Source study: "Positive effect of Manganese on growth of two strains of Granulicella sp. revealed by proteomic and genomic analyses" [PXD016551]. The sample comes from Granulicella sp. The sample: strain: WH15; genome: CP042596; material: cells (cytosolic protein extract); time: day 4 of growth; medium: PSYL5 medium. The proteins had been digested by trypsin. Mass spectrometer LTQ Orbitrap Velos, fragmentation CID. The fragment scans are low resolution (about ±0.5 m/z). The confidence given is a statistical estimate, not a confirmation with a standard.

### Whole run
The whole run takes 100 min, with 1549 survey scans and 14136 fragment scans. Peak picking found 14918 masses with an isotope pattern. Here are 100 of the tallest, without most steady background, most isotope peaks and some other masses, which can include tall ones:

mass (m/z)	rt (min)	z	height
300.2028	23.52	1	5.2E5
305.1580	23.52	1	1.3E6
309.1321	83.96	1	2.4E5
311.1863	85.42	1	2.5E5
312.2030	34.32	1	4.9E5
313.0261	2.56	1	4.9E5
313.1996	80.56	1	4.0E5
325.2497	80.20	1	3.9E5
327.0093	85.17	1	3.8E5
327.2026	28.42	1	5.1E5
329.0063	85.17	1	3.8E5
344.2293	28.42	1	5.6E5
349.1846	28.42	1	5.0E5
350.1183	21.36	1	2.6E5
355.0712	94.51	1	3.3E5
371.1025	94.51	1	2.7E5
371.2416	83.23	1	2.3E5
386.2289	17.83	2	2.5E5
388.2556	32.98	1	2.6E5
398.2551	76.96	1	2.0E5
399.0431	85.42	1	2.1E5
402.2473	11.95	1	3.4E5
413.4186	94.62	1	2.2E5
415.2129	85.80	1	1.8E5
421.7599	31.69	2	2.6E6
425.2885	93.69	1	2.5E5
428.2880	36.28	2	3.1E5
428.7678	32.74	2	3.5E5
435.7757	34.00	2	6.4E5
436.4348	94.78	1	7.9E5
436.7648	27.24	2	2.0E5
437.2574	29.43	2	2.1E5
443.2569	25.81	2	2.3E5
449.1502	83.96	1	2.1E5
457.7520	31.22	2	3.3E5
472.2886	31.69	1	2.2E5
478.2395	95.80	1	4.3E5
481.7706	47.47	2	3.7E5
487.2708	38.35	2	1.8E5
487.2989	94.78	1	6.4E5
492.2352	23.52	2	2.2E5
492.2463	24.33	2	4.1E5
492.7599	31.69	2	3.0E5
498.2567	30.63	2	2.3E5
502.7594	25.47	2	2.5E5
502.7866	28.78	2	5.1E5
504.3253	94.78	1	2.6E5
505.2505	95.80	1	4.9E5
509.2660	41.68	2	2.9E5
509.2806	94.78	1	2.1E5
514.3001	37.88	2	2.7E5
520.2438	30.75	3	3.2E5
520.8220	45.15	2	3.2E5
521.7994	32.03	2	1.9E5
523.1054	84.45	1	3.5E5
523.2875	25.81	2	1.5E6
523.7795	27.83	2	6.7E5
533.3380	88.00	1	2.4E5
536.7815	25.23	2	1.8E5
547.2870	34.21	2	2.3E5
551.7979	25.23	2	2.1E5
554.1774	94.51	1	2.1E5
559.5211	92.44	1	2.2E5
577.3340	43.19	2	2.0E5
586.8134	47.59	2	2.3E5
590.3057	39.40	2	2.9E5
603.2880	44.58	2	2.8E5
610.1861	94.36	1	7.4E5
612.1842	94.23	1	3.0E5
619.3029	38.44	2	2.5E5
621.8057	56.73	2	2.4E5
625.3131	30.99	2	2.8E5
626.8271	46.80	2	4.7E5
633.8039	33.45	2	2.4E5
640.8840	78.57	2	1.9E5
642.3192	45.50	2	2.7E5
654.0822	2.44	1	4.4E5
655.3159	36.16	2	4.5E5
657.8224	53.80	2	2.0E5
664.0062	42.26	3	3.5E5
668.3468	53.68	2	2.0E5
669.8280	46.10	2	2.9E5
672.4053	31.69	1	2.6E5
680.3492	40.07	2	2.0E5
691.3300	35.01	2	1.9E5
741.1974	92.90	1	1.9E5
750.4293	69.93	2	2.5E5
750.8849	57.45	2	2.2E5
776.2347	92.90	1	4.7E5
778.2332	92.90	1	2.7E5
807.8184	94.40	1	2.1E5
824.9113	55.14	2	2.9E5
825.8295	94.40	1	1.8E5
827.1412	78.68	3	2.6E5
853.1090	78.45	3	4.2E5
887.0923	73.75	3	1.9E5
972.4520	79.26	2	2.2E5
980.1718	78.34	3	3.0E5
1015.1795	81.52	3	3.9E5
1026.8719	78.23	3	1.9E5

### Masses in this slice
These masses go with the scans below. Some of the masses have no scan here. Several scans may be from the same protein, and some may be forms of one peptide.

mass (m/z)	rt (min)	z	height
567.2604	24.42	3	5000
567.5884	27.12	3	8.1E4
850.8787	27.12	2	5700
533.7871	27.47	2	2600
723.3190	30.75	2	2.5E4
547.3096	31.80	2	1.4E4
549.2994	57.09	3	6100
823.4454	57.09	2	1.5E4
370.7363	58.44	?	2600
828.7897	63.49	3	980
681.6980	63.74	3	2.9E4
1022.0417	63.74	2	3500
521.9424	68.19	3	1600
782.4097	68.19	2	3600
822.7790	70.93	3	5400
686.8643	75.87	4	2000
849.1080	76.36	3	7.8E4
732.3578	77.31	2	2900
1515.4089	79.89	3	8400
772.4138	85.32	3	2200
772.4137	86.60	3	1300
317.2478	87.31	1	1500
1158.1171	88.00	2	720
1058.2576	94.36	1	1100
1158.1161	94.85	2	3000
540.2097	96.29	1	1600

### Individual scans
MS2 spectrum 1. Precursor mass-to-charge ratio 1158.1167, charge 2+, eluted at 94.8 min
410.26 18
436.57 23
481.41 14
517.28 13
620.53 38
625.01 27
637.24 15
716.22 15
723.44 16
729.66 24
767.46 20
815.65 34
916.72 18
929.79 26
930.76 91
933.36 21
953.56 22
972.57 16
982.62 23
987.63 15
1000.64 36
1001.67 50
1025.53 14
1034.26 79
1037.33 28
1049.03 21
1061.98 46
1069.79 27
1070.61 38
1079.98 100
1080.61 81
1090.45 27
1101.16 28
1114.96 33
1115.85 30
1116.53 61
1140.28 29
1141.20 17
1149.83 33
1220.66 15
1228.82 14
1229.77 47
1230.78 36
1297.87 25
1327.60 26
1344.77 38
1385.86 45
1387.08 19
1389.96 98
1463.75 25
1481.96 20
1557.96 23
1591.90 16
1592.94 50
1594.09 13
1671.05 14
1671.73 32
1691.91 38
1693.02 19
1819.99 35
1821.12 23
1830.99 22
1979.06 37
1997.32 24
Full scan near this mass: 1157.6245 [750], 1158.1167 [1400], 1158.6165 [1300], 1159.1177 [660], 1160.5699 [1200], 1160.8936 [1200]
Marked peaks: 723.44 = b7, 815.65 = y8, 930.76 = y9, 953.56 = b9-H2O, 1001.67 = y10, 1069.79 = b10-NH3, 1079.98 = y20²⁺, 1116.53 = y11, 1229.77 = y12, 1230.78 = y12 iso1, 1297.87 = b12-NH3, 1344.77 = y13, 1385.86 = b13, 1557.96 = b15, 1592.94 = y15, 1594.09 = y15 iso1, 1671.05 = b16, 1691.91 = y16, 1693.02 = y16 iso1, 1979.06 = b19-H2O, 1997.32 = b19
Call: GVPQIEVTFDIDAN(+0.98)GILNVTAK (very likely)
Protein: Chaperone protein DnaK (dnaK, A0A7W7ZFR0, Granulicella aggregans)

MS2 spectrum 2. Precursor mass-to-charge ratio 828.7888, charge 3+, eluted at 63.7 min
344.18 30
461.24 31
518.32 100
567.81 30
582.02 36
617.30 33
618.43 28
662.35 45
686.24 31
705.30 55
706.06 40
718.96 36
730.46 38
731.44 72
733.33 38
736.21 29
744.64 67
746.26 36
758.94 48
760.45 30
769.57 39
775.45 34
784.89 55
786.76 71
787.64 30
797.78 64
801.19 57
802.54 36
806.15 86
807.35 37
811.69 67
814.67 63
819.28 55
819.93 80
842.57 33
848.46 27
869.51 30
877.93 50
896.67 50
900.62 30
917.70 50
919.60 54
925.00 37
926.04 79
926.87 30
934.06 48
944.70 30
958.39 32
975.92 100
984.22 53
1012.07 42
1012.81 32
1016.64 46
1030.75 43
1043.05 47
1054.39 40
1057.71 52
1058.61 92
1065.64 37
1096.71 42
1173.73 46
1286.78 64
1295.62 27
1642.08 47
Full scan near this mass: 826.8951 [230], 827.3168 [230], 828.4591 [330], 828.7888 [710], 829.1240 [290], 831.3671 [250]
Marked peaks: 461.24 = y4, 518.32 = y5, 617.30 = y6, 730.46 = y7, 786.76 = y15²⁺, 877.93 = b17²⁺, 900.62 = y17²⁺, 934.06 = b18²⁺, 1012.07 = b20²⁺, 1057.71 = y10
Call: QALKDAGIDASKIDEVVLVGGQTR as its M+1 isotope (very likely)
Protein: Chaperone protein DnaK (dnaK, A0A7W7ZFR0, Granulicella aggregans)

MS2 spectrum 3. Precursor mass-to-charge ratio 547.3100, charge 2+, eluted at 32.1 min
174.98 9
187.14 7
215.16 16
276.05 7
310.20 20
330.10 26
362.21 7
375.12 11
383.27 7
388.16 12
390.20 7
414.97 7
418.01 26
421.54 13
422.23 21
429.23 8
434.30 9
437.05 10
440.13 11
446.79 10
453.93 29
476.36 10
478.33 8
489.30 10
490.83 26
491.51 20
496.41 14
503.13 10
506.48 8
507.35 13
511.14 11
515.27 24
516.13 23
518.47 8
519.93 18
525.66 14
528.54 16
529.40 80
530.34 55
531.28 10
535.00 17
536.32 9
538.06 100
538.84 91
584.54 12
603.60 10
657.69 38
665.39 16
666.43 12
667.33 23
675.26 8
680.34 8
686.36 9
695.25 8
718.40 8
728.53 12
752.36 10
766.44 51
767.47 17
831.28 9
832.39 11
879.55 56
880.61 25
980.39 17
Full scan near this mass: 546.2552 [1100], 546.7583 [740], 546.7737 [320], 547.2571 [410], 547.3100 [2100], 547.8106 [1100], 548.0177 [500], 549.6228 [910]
Marked peaks: 187.14 = a2, 215.16 = b2, 310.20 = b3-H2O, 429.23 = b4, 490.83 = y10²⁺, 491.51 = y5, 538.06 = parent-H2O²⁺, 665.39 = y7, 766.44 = y8, 767.47 = y8 iso1, 879.55 = y9, 880.61 = y9 iso1, 980.39 = y10
Call: ITITSSSGLSK (near certain)
Protein: Chaperone protein DnaK (dnaK, A0A7W7ZFR0, Granulicella aggregans)

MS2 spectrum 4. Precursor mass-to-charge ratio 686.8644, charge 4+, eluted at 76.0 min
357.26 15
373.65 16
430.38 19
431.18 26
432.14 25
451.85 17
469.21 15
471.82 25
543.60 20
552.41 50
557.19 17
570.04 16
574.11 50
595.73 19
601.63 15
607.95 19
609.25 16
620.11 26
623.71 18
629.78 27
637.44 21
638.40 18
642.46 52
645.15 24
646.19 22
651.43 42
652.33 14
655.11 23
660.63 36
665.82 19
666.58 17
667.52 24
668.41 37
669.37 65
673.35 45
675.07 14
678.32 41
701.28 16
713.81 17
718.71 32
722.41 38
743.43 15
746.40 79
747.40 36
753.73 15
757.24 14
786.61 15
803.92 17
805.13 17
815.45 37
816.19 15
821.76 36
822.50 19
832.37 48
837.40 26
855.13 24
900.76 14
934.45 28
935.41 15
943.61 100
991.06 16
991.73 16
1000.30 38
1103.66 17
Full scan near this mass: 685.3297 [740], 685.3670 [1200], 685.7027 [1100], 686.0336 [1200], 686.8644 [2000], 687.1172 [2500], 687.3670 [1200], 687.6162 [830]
Marked peaks: 430.38 = y9²⁺, 471.82 = b9²⁺, 552.41 = y11²⁺, 574.11 = y6, 642.46 = b6, 645.15 = y7, 651.43 = b12²⁺, 665.82 = y13²⁺, 722.41 = y14²⁺, 743.43 = b7, 746.40 = y8, 747.40 = y8 iso1, 821.76 = b15²⁺, 837.40 = y16²⁺, 943.61 = b17²⁺, 1000.30 = b18²⁺, 1103.66 = y11
Call: AKIELSTAQESE(+14.02)INLPFITADASGPK (toss-up); else AKIELSTAQE(+14.02)SEINLPFITADASGPK (long shot); else AKIE(+14.02)LSTAQESEINLPFITADASGPK (long shot)
The peaks do not settle the modification site.
Protein: Chaperone protein DnaK (dnaK, A0A7W7ZFR0, Granulicella aggregans)

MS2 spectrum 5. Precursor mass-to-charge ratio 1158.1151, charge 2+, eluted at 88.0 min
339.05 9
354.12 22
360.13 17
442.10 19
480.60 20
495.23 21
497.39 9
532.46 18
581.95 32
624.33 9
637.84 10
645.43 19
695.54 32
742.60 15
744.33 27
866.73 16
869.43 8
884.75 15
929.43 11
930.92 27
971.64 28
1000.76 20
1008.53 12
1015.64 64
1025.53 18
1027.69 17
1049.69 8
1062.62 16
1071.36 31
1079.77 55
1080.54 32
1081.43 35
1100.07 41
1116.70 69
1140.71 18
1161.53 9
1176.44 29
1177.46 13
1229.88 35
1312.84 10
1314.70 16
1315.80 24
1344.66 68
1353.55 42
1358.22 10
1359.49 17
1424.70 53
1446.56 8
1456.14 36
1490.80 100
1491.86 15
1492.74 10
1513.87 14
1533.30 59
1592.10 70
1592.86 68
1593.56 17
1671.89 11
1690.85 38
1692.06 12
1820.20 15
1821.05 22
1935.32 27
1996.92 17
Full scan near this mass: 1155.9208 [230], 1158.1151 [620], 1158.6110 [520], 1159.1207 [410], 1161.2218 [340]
The same precursor as scan 1, but 7 min earlier. Shared peaks include scan 1's b19, y11, y12 and y13.
Marked peaks: 495.23 = b5, 532.46 = y5, 624.33 = b6, 645.43 = y6, 695.54 = a7, 971.64 = b9, 1071.36 = y20-H2O²⁺, 1116.70 = y11, 1229.88 = y12, 1314.70 = b12, 1344.66 = y13, 1821.05 = y17, 1996.92 = b19
Call: GVPQIEVTFDIDAN(+0.98)GILNVTAK (very likely)
Protein: Chaperone protein DnaK (dnaK, A0A7W7ZFR0, Granulicella aggregans)

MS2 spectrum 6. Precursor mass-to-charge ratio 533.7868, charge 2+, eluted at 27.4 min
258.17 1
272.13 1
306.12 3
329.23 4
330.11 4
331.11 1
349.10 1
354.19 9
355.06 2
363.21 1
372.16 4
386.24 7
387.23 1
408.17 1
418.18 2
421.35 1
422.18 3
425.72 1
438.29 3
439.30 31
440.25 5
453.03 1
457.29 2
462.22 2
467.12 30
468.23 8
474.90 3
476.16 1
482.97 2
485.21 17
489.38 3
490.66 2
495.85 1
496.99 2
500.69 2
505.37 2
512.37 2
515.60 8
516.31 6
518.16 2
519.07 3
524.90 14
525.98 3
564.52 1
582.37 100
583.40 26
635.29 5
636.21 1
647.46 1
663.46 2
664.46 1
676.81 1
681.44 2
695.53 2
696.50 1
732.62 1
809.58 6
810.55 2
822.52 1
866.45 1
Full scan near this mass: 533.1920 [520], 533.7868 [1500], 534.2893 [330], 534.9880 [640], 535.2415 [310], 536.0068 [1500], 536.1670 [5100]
Marked peaks: 329.23 = y3, 354.19 = b3-H2O, 372.16 = b3, 386.24 = y4, 387.23 = y4 iso1, 457.29 = a4, 467.12 = b4-H2O, 485.21 = b4, 524.90 = parent-H2O²⁺, 582.37 = y6, 583.40 = y6 iso1, 681.44 = b6, 695.53 = y7, 696.50 = y7 iso1, 809.58 = y8, 810.55 = y8 iso1
Call: EQNIPVGPGR (near certain)
Protein: DNA polymerase III subunit alpha (HDF16_004578, A0A7W7ZHU8, Granulicella aggregans)

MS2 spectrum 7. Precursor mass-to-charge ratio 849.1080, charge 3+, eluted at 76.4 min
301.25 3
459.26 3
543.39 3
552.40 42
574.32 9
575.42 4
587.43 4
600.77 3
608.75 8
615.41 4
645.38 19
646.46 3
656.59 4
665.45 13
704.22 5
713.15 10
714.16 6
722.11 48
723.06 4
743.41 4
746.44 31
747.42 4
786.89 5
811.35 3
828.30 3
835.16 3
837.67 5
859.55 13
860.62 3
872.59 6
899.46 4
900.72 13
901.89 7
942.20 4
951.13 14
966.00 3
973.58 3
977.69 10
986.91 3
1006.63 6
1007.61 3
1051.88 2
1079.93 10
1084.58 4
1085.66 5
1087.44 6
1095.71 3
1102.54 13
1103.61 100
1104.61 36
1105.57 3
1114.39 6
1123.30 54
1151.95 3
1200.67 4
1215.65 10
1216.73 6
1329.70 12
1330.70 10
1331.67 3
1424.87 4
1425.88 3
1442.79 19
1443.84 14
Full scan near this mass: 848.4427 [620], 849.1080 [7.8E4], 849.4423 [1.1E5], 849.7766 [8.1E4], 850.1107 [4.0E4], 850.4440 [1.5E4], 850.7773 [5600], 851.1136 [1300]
Marked peaks: -
Call: no reliable match

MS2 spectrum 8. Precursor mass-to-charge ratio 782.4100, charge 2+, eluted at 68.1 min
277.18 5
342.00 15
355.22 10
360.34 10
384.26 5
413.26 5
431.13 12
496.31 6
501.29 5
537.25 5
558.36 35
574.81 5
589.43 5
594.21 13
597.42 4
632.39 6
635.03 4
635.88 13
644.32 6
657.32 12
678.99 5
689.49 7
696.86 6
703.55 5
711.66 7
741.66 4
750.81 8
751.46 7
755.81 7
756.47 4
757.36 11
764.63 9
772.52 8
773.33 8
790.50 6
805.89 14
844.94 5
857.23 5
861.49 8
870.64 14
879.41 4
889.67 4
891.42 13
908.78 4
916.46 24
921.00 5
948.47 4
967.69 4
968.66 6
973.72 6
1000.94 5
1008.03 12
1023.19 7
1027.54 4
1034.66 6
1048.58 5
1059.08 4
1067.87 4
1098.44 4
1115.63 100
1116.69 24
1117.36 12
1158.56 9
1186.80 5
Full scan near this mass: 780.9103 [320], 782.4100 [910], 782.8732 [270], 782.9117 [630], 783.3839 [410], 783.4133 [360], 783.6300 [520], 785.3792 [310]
Marked peaks: 277.18 = b2, 360.34 = b3-H2O, 431.13 = b4-H2O, 501.29 = y4, 558.36 = y10²⁺, 594.21 = y11²⁺, 632.39 = y5, 657.32 = b6-H2O, 703.55 = y6, 756.47 = b7-H2O, 772.52 = y7-H2O, 790.50 = y7, 861.49 = b8, 1115.63 = y10, 1116.69 = y10 iso1, 1158.56 = b11-H2O
Call: EFTAPEVSAMILQK (near certain)
Protein: Chaperone protein DnaK (dnaK, A0A7W7ZFR0, Granulicella aggregans)

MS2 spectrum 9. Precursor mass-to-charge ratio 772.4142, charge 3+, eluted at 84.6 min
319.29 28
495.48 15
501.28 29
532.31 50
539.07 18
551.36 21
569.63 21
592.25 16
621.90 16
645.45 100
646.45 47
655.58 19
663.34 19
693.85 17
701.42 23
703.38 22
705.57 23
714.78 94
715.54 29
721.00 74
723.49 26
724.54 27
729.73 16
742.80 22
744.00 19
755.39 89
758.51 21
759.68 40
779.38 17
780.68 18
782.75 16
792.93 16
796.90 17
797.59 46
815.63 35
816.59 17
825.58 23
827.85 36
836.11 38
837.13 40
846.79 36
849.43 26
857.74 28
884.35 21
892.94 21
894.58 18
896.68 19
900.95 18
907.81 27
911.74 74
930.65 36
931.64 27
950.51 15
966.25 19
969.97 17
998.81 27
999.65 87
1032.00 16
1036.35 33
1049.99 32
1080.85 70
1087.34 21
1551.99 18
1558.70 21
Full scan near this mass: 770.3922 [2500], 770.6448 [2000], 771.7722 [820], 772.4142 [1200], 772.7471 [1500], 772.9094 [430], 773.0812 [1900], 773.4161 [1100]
The same neutral mass as scan 1, at another charge, but 10 min earlier. The peaks in common include that scan's b7, y8 and y9.
Marked peaks: 319.29 = y3, 495.48 = b5, 532.31 = y5, 645.45 = y6, 646.45 = y6 iso1, 693.85 = b13²⁺, 723.49 = b7, 758.51 = y7, 779.38 = b15²⁺, 796.90 = y15²⁺, 815.63 = y8, 816.59 = y8 iso1, 836.11 = b16²⁺, 846.79 = y16²⁺, 892.94 = b17²⁺, 930.65 = y9, 931.64 = y9 iso1, 1032.00 = y19²⁺, 1049.99 = b20²⁺
Call: GVPQIEVTFDIDAN(+0.98)GILNVTAK (very likely)
Protein: Chaperone protein DnaK (dnaK, A0A7W7ZFR0, Granulicella aggregans)

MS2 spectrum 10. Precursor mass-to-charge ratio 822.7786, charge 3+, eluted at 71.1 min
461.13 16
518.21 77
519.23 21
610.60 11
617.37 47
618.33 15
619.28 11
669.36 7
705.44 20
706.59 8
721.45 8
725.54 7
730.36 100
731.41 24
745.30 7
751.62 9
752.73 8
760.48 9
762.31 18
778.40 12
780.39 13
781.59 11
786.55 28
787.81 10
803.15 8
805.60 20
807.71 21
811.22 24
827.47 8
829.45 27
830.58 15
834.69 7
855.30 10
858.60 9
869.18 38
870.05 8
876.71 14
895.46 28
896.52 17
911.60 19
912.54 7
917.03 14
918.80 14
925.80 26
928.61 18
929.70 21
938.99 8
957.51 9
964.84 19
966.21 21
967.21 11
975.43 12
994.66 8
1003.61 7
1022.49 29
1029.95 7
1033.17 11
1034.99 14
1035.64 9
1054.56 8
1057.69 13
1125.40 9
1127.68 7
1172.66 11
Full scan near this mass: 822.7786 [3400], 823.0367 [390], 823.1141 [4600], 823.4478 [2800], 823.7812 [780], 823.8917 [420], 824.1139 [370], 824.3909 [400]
Marked peaks: 461.13 = y4, 518.21 = y5, 519.23 = y5 iso1, 617.37 = y6, 618.33 = y6 iso1, 705.44 = b14²⁺, 730.36 = y7, 731.41 = y7 iso1, 762.31 = b8-H2O or y22³⁺, 780.39 = b8, 786.55 = y15²⁺, 829.45 = y8, 830.58 = y8 iso1, 869.18 = b17²⁺, 895.46 = b9, 896.52 = b9 iso1, 925.80 = b18²⁺, 928.61 = y9, 964.84 = y19²⁺, 1003.61 = b20²⁺, 1057.69 = y10, 1172.66 = y11
Call: (-17.03)-QALKDAGIDASKIDEVVLVGGQTR (near certain)
Protein: Chaperone protein DnaK (dnaK, A0A7W7ZFR0, Granulicella aggregans)

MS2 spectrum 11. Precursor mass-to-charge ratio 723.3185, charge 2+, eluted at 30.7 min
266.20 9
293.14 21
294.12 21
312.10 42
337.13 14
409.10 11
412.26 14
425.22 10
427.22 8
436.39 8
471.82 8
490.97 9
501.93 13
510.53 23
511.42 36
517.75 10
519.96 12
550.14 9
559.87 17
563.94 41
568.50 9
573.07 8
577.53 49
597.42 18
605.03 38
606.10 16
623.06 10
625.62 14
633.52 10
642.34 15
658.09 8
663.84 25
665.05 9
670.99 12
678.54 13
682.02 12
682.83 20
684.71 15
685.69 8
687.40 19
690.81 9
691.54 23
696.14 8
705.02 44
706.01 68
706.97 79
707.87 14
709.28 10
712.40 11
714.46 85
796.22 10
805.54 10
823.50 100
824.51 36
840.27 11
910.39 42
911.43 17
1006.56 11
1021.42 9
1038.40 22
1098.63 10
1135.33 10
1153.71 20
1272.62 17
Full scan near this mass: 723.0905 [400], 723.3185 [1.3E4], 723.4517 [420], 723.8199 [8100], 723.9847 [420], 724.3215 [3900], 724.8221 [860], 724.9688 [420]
Marked peaks: -
Call: unassigned

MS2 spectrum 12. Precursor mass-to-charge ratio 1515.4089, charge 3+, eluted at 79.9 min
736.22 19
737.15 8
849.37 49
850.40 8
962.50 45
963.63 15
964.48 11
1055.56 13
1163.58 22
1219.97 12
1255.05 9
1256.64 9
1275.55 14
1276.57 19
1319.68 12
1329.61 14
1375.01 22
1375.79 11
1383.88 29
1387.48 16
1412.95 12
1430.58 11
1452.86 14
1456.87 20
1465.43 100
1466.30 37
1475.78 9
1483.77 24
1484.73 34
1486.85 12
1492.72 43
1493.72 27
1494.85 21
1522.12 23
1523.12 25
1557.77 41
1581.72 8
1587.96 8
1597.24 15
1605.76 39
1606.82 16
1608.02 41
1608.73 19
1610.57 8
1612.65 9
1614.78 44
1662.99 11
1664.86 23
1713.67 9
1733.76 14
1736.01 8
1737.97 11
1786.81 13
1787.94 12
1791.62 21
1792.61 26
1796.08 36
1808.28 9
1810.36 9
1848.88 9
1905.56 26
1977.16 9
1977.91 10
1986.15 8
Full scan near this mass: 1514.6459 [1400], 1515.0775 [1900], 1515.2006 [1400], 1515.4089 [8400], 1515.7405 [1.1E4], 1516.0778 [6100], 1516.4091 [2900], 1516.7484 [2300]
Marked peaks: 736.22 = y6, 737.15 = y6 iso1, 849.37 = y7, 850.40 = y7 iso1, 962.50 = y8, 963.63 = y8 iso1, 1055.56 = y18²⁺, 1163.58 = y20²⁺, 1219.97 = y21²⁺, 1275.55 = y22-H2O²⁺, 1276.57 = y11, 1329.61 = b11, 1430.58 = b12, 1465.43 = y25²⁺, 1483.77 = b13-H2O, 1484.73 = b13-NH3, 1492.72 = y13, 1493.72 = y13 iso1, 1522.12 = y26²⁺, 1557.77 = y27²⁺, 1605.76 = y14, 1606.82 = y14 iso1, 1608.02 = y28²⁺, 1614.78 = b14, 1664.86 = y29²⁺, 1733.76 = y15, 1786.81 = y31-H2O²⁺, 1796.08 = y31²⁺, 1848.88 = b32²⁺
Call: LDNLQQEIDFLTALYQAELSQ(+0.98)M(+15.99)QTQISETNVILSMDNNR (toss-up); else LDNLQQEIDFLTALYQAELSQM(+15.99)QTQISETNVILSMDNNR as its M+1 isotope (long shot); else LDNLQQEIDFLTALYQAELSQM(+15.99)Q(+0.98)TQISETNVILSMDNNR (long shot); else LDNLQQEIDFLTALYQ(+0.98)AELSQM(+15.99)QTQISETNVILSMDNNR (long shot)
Protein: Keratin, type II cytoskeletal 1 (KRT1, P04264, Homo sapiens) (or a close relative), a common contaminant

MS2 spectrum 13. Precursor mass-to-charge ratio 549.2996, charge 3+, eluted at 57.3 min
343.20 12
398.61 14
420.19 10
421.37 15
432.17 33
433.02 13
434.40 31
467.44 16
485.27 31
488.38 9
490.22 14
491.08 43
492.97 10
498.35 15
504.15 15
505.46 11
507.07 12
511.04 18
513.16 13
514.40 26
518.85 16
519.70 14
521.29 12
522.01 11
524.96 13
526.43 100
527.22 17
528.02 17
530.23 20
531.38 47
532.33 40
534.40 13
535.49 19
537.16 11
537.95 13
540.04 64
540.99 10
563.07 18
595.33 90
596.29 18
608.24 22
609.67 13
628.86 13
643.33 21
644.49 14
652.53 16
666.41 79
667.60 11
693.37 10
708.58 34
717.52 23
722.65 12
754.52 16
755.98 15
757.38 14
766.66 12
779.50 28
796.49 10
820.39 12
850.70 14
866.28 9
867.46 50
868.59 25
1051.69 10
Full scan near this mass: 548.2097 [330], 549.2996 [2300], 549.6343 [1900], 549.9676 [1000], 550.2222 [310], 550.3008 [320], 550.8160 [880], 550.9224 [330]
Marked peaks: 432.17 = y4, 433.02 = y4 iso1, 434.40 = b9²⁺, 491.08 = b10²⁺, 526.43 = b11²⁺, 595.33 = y5, 596.29 = y5 iso1, 666.41 = y6, 667.60 = y6 iso1, 717.52 = y14²⁺, 779.50 = y7, 796.49 = b8, 867.46 = b9, 868.59 = b9 iso1, 1051.69 = b11
Call: IVNEPTAAALAYGLDK (very likely); else LVNEPTAAALAYGLDK (long shot)
I/L variants: identical fragment masses.
Protein: Chaperone protein DnaK (dnaK, A0A7W7ZFR0, Granulicella aggregans)

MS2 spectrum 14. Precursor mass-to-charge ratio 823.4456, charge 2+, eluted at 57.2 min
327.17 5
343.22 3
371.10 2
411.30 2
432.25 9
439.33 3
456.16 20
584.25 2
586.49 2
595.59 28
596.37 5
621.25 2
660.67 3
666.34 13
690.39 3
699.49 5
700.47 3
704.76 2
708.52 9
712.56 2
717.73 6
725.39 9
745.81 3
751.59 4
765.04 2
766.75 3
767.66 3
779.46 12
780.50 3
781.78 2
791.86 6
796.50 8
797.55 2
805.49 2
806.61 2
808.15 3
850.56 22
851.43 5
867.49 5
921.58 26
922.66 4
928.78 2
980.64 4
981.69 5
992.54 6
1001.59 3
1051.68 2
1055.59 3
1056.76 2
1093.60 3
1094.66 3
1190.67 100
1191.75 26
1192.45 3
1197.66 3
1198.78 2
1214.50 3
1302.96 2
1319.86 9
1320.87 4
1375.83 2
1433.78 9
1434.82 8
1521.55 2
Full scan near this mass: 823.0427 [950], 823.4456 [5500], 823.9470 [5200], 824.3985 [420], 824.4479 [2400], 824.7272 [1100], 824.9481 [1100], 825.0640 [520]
The same neutral mass as scan 13, in a different charge state and at about the same time. Shared peaks include scan 13's b8, b9, b11, y4, y6 and y7.
Marked peaks: 327.17 = b3, 432.25 = y4, 439.33 = b4-NH3, 456.16 = b4, 666.34 = y6, 708.52 = b7-NH3 or y14-H2O²⁺, 725.39 = b7, 779.46 = y7, 780.50 = y7 iso1, 796.50 = b8, 797.55 = b8 iso1, 850.56 = y8, 851.43 = y8 iso1, 867.49 = b9, 921.58 = y9, 922.66 = y9 iso1, 980.64 = b10, 992.54 = y10, 1051.68 = b11, 1093.60 = y11, 1190.67 = y12, 1191.75 = y12 iso1, 1197.66 = b12-NH3, 1198.78 = b12-NH3 iso1, 1319.86 = y13, 1320.87 = y13 iso1, 1433.78 = y14, 1434.82 = y14 iso1
Call: IVNEPTAAALAYGLDK (very likely); else LVNEPTAAALAYGLDK (long shot)
I/L variants: identical fragment masses.
Protein: Chaperone protein DnaK (dnaK, A0A7W7ZFR0, Granulicella aggregans)

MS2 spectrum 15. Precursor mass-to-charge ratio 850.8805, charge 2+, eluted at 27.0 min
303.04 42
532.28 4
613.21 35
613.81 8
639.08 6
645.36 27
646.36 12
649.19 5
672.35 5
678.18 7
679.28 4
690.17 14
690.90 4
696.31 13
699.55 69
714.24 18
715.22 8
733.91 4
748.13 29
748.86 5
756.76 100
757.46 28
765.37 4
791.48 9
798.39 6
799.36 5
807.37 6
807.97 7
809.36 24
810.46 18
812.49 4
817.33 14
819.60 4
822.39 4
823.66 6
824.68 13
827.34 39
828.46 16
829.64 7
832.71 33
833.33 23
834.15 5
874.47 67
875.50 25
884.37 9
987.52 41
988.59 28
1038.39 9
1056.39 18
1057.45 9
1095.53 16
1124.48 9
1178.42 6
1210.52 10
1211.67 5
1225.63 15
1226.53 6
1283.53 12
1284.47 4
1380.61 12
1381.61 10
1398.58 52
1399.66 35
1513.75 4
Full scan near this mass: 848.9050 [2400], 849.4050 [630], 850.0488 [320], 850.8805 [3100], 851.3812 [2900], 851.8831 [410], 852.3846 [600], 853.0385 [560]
Marked peaks: 303.04 = y2, 613.21 = y11²⁺, 645.36 = y5, 646.36 = y5 iso1, 696.31 = b7-H2O, 699.55 = y13²⁺, 714.24 = b7, 715.22 = b7 iso1, 756.76 = y14²⁺, 798.39 = y15-H2O²⁺, 807.37 = y15²⁺, 809.36 = b8-H2O, 817.33 = y7, 827.34 = b8, 828.46 = b8 iso1, 874.47 = y8, 875.50 = y8 iso1, 884.37 = b9, 987.52 = y9, 988.59 = y9 iso1, 1038.39 = b11-H2O, 1056.39 = b11, 1057.45 = b11 iso1, 1124.48 = y10, 1225.63 = y11, 1226.53 = y11 iso1, 1283.53 = b13, 1284.47 = b13 iso1, 1380.61 = b14-H2O or y13-NH3, 1398.58 = b14, 1399.66 = b14 iso1
Call: STN(+0.98)GDTHLGGDNLDQR (near certain)
Protein: Chaperone protein DnaK (dnaK, A0A7W7ZFR0, Granulicella aggregans)

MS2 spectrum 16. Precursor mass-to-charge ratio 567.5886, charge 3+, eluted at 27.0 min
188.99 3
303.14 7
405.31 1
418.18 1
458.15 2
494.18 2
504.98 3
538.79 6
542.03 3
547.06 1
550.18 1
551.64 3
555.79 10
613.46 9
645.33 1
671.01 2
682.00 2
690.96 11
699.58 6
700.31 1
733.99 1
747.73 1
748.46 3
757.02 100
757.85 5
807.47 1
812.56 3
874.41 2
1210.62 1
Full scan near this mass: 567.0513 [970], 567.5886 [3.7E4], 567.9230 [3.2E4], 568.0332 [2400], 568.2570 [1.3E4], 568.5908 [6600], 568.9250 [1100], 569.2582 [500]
The same neutral mass as scan 15, at another charge and at about the same time. Recurring here: that scan's y2, y5, y8, y11²⁺ and y14²⁺.
Marked peaks: 188.99 = b2, 303.14 = y2, 494.18 = y9²⁺, 504.98 = y14³⁺, 538.79 = y15³⁺, 613.46 = y11²⁺, 645.33 = y5, 690.96 = b14-H2O²⁺ or y13-NH3²⁺, 757.02 = y14²⁺, 874.41 = y8
Call: STN(+0.98)GDTHLGGDNLDQR (very likely)
Protein: Chaperone protein DnaK (dnaK, A0A7W7ZFR0, Granulicella aggregans)

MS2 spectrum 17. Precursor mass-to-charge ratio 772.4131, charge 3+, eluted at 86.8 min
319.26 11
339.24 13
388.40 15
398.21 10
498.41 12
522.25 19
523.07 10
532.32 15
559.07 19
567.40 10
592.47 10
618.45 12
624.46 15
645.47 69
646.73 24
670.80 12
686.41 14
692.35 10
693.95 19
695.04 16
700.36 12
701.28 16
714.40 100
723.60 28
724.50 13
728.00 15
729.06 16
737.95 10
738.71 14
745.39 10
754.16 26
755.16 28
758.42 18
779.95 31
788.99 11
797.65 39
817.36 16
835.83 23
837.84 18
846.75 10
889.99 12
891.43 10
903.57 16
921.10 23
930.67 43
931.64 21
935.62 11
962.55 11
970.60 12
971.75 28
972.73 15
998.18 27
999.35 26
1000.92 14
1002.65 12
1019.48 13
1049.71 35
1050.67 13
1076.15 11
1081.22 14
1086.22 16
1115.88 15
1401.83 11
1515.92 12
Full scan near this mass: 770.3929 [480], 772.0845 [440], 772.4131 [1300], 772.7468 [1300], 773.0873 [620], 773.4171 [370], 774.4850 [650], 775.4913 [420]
The same neutral mass as scan 5, in a different charge state. Recurring here: scan 5's b6, b9, y5 and y6.
Marked peaks: 319.26 = y3, 532.32 = y5, 559.07 = y11²⁺, 624.46 = b6, 645.47 = y6, 723.60 = b7, 724.50 = b7 iso1, 758.42 = y7, 846.75 = y16²⁺, 930.67 = y9, 931.64 = y9 iso1, 971.75 = b9, 972.73 = b9 iso1, 1049.71 = b20²⁺, 1076.15 = b21-H2O²⁺
Call: GVPQIEVTFDIDAN(+0.98)GILNVTAK (likely)
Protein: Chaperone protein DnaK (dnaK, A0A7W7ZFR0, Granulicella aggregans), if the peptide is right

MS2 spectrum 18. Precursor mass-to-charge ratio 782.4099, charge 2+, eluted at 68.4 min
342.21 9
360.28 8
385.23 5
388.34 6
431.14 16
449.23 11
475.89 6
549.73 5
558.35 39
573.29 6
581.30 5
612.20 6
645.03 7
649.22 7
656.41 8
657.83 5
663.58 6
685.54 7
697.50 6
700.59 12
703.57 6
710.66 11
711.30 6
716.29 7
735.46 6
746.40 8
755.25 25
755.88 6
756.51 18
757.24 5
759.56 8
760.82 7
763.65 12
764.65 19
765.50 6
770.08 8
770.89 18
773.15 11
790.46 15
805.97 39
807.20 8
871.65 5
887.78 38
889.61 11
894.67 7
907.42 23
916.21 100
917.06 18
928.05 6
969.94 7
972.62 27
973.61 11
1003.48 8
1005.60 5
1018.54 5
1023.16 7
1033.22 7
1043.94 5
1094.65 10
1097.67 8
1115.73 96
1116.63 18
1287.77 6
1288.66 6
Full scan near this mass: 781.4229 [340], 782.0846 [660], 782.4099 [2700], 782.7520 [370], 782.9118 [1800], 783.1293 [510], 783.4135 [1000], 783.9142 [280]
The same precursor as scan 8 and at about the same time. Shared peaks include that scan's y6, y7, y10 and y10²⁺.
Marked peaks: 360.28 = b3-H2O, 388.34 = y3, 431.14 = b4-H2O, 449.23 = b4, 558.35 = y10²⁺, 685.54 = y6-H2O, 703.57 = y6, 746.40 = a7, 756.51 = b7-H2O, 790.46 = y7, 871.65 = y8-H2O, 889.61 = y8, 1018.54 = y9, 1097.67 = y10-H2O, 1115.73 = y10, 1116.63 = y10 iso1, 1287.77 = y12, 1288.66 = y12 iso1
Call: EFTAPEVSAMILQK (near certain)
Protein: Chaperone protein DnaK (dnaK, A0A7W7ZFR0, Granulicella aggregans)

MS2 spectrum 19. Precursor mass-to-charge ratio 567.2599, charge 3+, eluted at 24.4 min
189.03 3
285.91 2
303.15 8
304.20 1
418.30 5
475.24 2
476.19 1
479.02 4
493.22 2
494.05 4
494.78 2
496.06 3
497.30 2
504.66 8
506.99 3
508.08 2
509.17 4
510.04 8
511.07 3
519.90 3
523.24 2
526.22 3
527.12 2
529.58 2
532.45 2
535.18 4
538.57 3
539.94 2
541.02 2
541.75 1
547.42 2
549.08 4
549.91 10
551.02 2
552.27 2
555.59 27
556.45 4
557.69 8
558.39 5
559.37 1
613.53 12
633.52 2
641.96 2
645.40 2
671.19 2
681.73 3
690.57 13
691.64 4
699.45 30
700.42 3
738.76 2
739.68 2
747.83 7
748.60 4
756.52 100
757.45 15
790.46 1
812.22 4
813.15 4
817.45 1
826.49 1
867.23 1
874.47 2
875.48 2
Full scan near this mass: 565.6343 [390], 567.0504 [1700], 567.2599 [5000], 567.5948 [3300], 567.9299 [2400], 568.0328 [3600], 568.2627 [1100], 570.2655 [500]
Compared with scan 16, the neutral mass is about 0.99 Da lighter. The peaks in common include scan 16's b2, y8, y11²⁺, y14²⁺ and y14³⁺.
Marked peaks: 189.03 = b2, 418.30 = y3, 504.66 = y14³⁺, 613.53 = y11²⁺, 690.57 = b14-H2O²⁺ or y13-H2O²⁺, 699.45 = y13²⁺ or b14²⁺, 756.52 = y14²⁺, 874.47 = y8
Call: STNGDTHLGGDNLDQR (near certain)
Protein: Chaperone protein DnaK (dnaK, A0A7W7ZFR0, Granulicella aggregans)

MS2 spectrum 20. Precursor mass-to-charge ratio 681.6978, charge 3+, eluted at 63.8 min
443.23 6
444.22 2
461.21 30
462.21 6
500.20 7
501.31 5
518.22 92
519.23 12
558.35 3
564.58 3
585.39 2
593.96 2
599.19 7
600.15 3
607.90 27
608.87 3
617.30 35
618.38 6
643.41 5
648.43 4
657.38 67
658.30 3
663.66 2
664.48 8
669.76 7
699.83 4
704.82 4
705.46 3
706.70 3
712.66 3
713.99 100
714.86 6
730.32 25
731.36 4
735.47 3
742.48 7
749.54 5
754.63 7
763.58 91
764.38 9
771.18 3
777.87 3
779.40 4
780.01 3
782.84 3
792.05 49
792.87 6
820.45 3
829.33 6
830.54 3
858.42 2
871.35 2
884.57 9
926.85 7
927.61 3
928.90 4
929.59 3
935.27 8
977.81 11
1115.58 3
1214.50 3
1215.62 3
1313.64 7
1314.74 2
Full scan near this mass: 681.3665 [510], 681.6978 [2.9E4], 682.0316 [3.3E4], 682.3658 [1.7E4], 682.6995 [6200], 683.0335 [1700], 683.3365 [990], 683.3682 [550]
Against scan 10, the neutral mass is about 423.24 Da lighter. Shared peaks include scan 10's y4, y5 and y6. Shifted by that mass, divided by the ion's charge: that scan's b17²⁺ to 657.38 (b13²⁺ here), b18²⁺ to 713.99 (b14²⁺ here), b20²⁺ to 792.05 (b16²⁺ here).
Marked peaks: 443.23 = y4-H2O, 461.21 = y4, 462.21 = y4 iso1, 500.20 = y5-H2O, 518.22 = y5, 519.23 = y5 iso1, 558.35 = b11²⁺, 607.90 = b12²⁺, 617.30 = y6, 618.38 = y6 iso1, 657.38 = b13²⁺, 713.99 = b14²⁺, 730.32 = y7 or a8, 763.58 = b15²⁺, 792.05 = b16²⁺, 820.45 = b17²⁺, 871.35 = b9, 884.57 = b18²⁺, 1115.58 = b11, 1214.50 = b12, 1215.62 = b12 iso1, 1313.64 = b13, 1314.74 = b13 iso1
Call: DAGIDASKIDEVVLVGGQTR (near certain)
Protein: Chaperone protein DnaK (dnaK, A0A7W7ZFR0, Granulicella aggregans)

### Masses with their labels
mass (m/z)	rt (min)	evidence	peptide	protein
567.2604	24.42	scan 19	STNGDTHLGGDNLDQR	dnaK
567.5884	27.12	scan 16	STN(+0.98)GDTHLGGDNLDQR	dnaK
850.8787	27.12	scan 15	STN(+0.98)GDTHLGGDNLDQR	dnaK
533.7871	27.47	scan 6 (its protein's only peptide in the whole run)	EQNIPVGPGR	DNA polymerase III subunit alpha (A0A7W7ZHU8) (rests on one peptide)
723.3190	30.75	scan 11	unlabelled	-
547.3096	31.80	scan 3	ITITSSSGLSK	dnaK
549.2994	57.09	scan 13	IVNEPTAAALAYGLDK	dnaK
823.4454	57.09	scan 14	IVNEPTAAALAYGLDK	dnaK
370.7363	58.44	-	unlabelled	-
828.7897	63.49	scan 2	QALKDAGIDASKIDEVVLVGGQTR as its M+1 isotope	dnaK
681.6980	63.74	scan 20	DAGIDASKIDEVVLVGGQTR	dnaK
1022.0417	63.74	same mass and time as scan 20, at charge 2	DAGIDASKIDEVVLVGGQTR	dnaK
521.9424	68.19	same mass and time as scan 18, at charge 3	EFTAPEVSAMILQK	dnaK
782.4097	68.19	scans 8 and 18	EFTAPEVSAMILQK	dnaK
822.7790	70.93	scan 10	(-17.03)-QALKDAGIDASKIDEVVLVGGQTR	dnaK
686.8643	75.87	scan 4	AKIELSTAQESE(+14.02)INLPFITADASGPK (site uncertain)	dnaK
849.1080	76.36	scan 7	unlabelled	-
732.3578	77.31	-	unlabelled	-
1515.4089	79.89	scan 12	LDNLQQEIDFLTALYQAELSQ(+0.98)M(+15.99)QTQISETNVILSMDNNR (modification uncertain)	KRT1 of Homo sapiens (or a close relative), a contaminant
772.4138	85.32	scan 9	GVPQIEVTFDIDAN(+0.98)GILNVTAK	dnaK
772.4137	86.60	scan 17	GVPQIEVTFDIDAN(+0.98)GILNVTAK (uncertain)	dnaK, if the peptide is right
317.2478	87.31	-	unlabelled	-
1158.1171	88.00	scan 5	GVPQIEVTFDIDAN(+0.98)GILNVTAK	dnaK
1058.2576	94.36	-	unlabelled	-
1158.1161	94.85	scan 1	GVPQIEVTFDIDAN(+0.98)GILNVTAK	dnaK
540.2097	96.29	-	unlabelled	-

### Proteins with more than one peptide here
- Scans 1, 2, 3, 4, 5, 8, 9, 10, 13, 14, 15, 16, 18, 19 and 20: 8 peptides of Chaperone protein DnaK (dnaK, A0A7W7ZFR0, Granulicella aggregans). These scans cover residues 106-119, 165-180, 212-227, 263-288, 316-339, 462-483 and 493-503 of its 637 residues. Scan 17 may belong here too.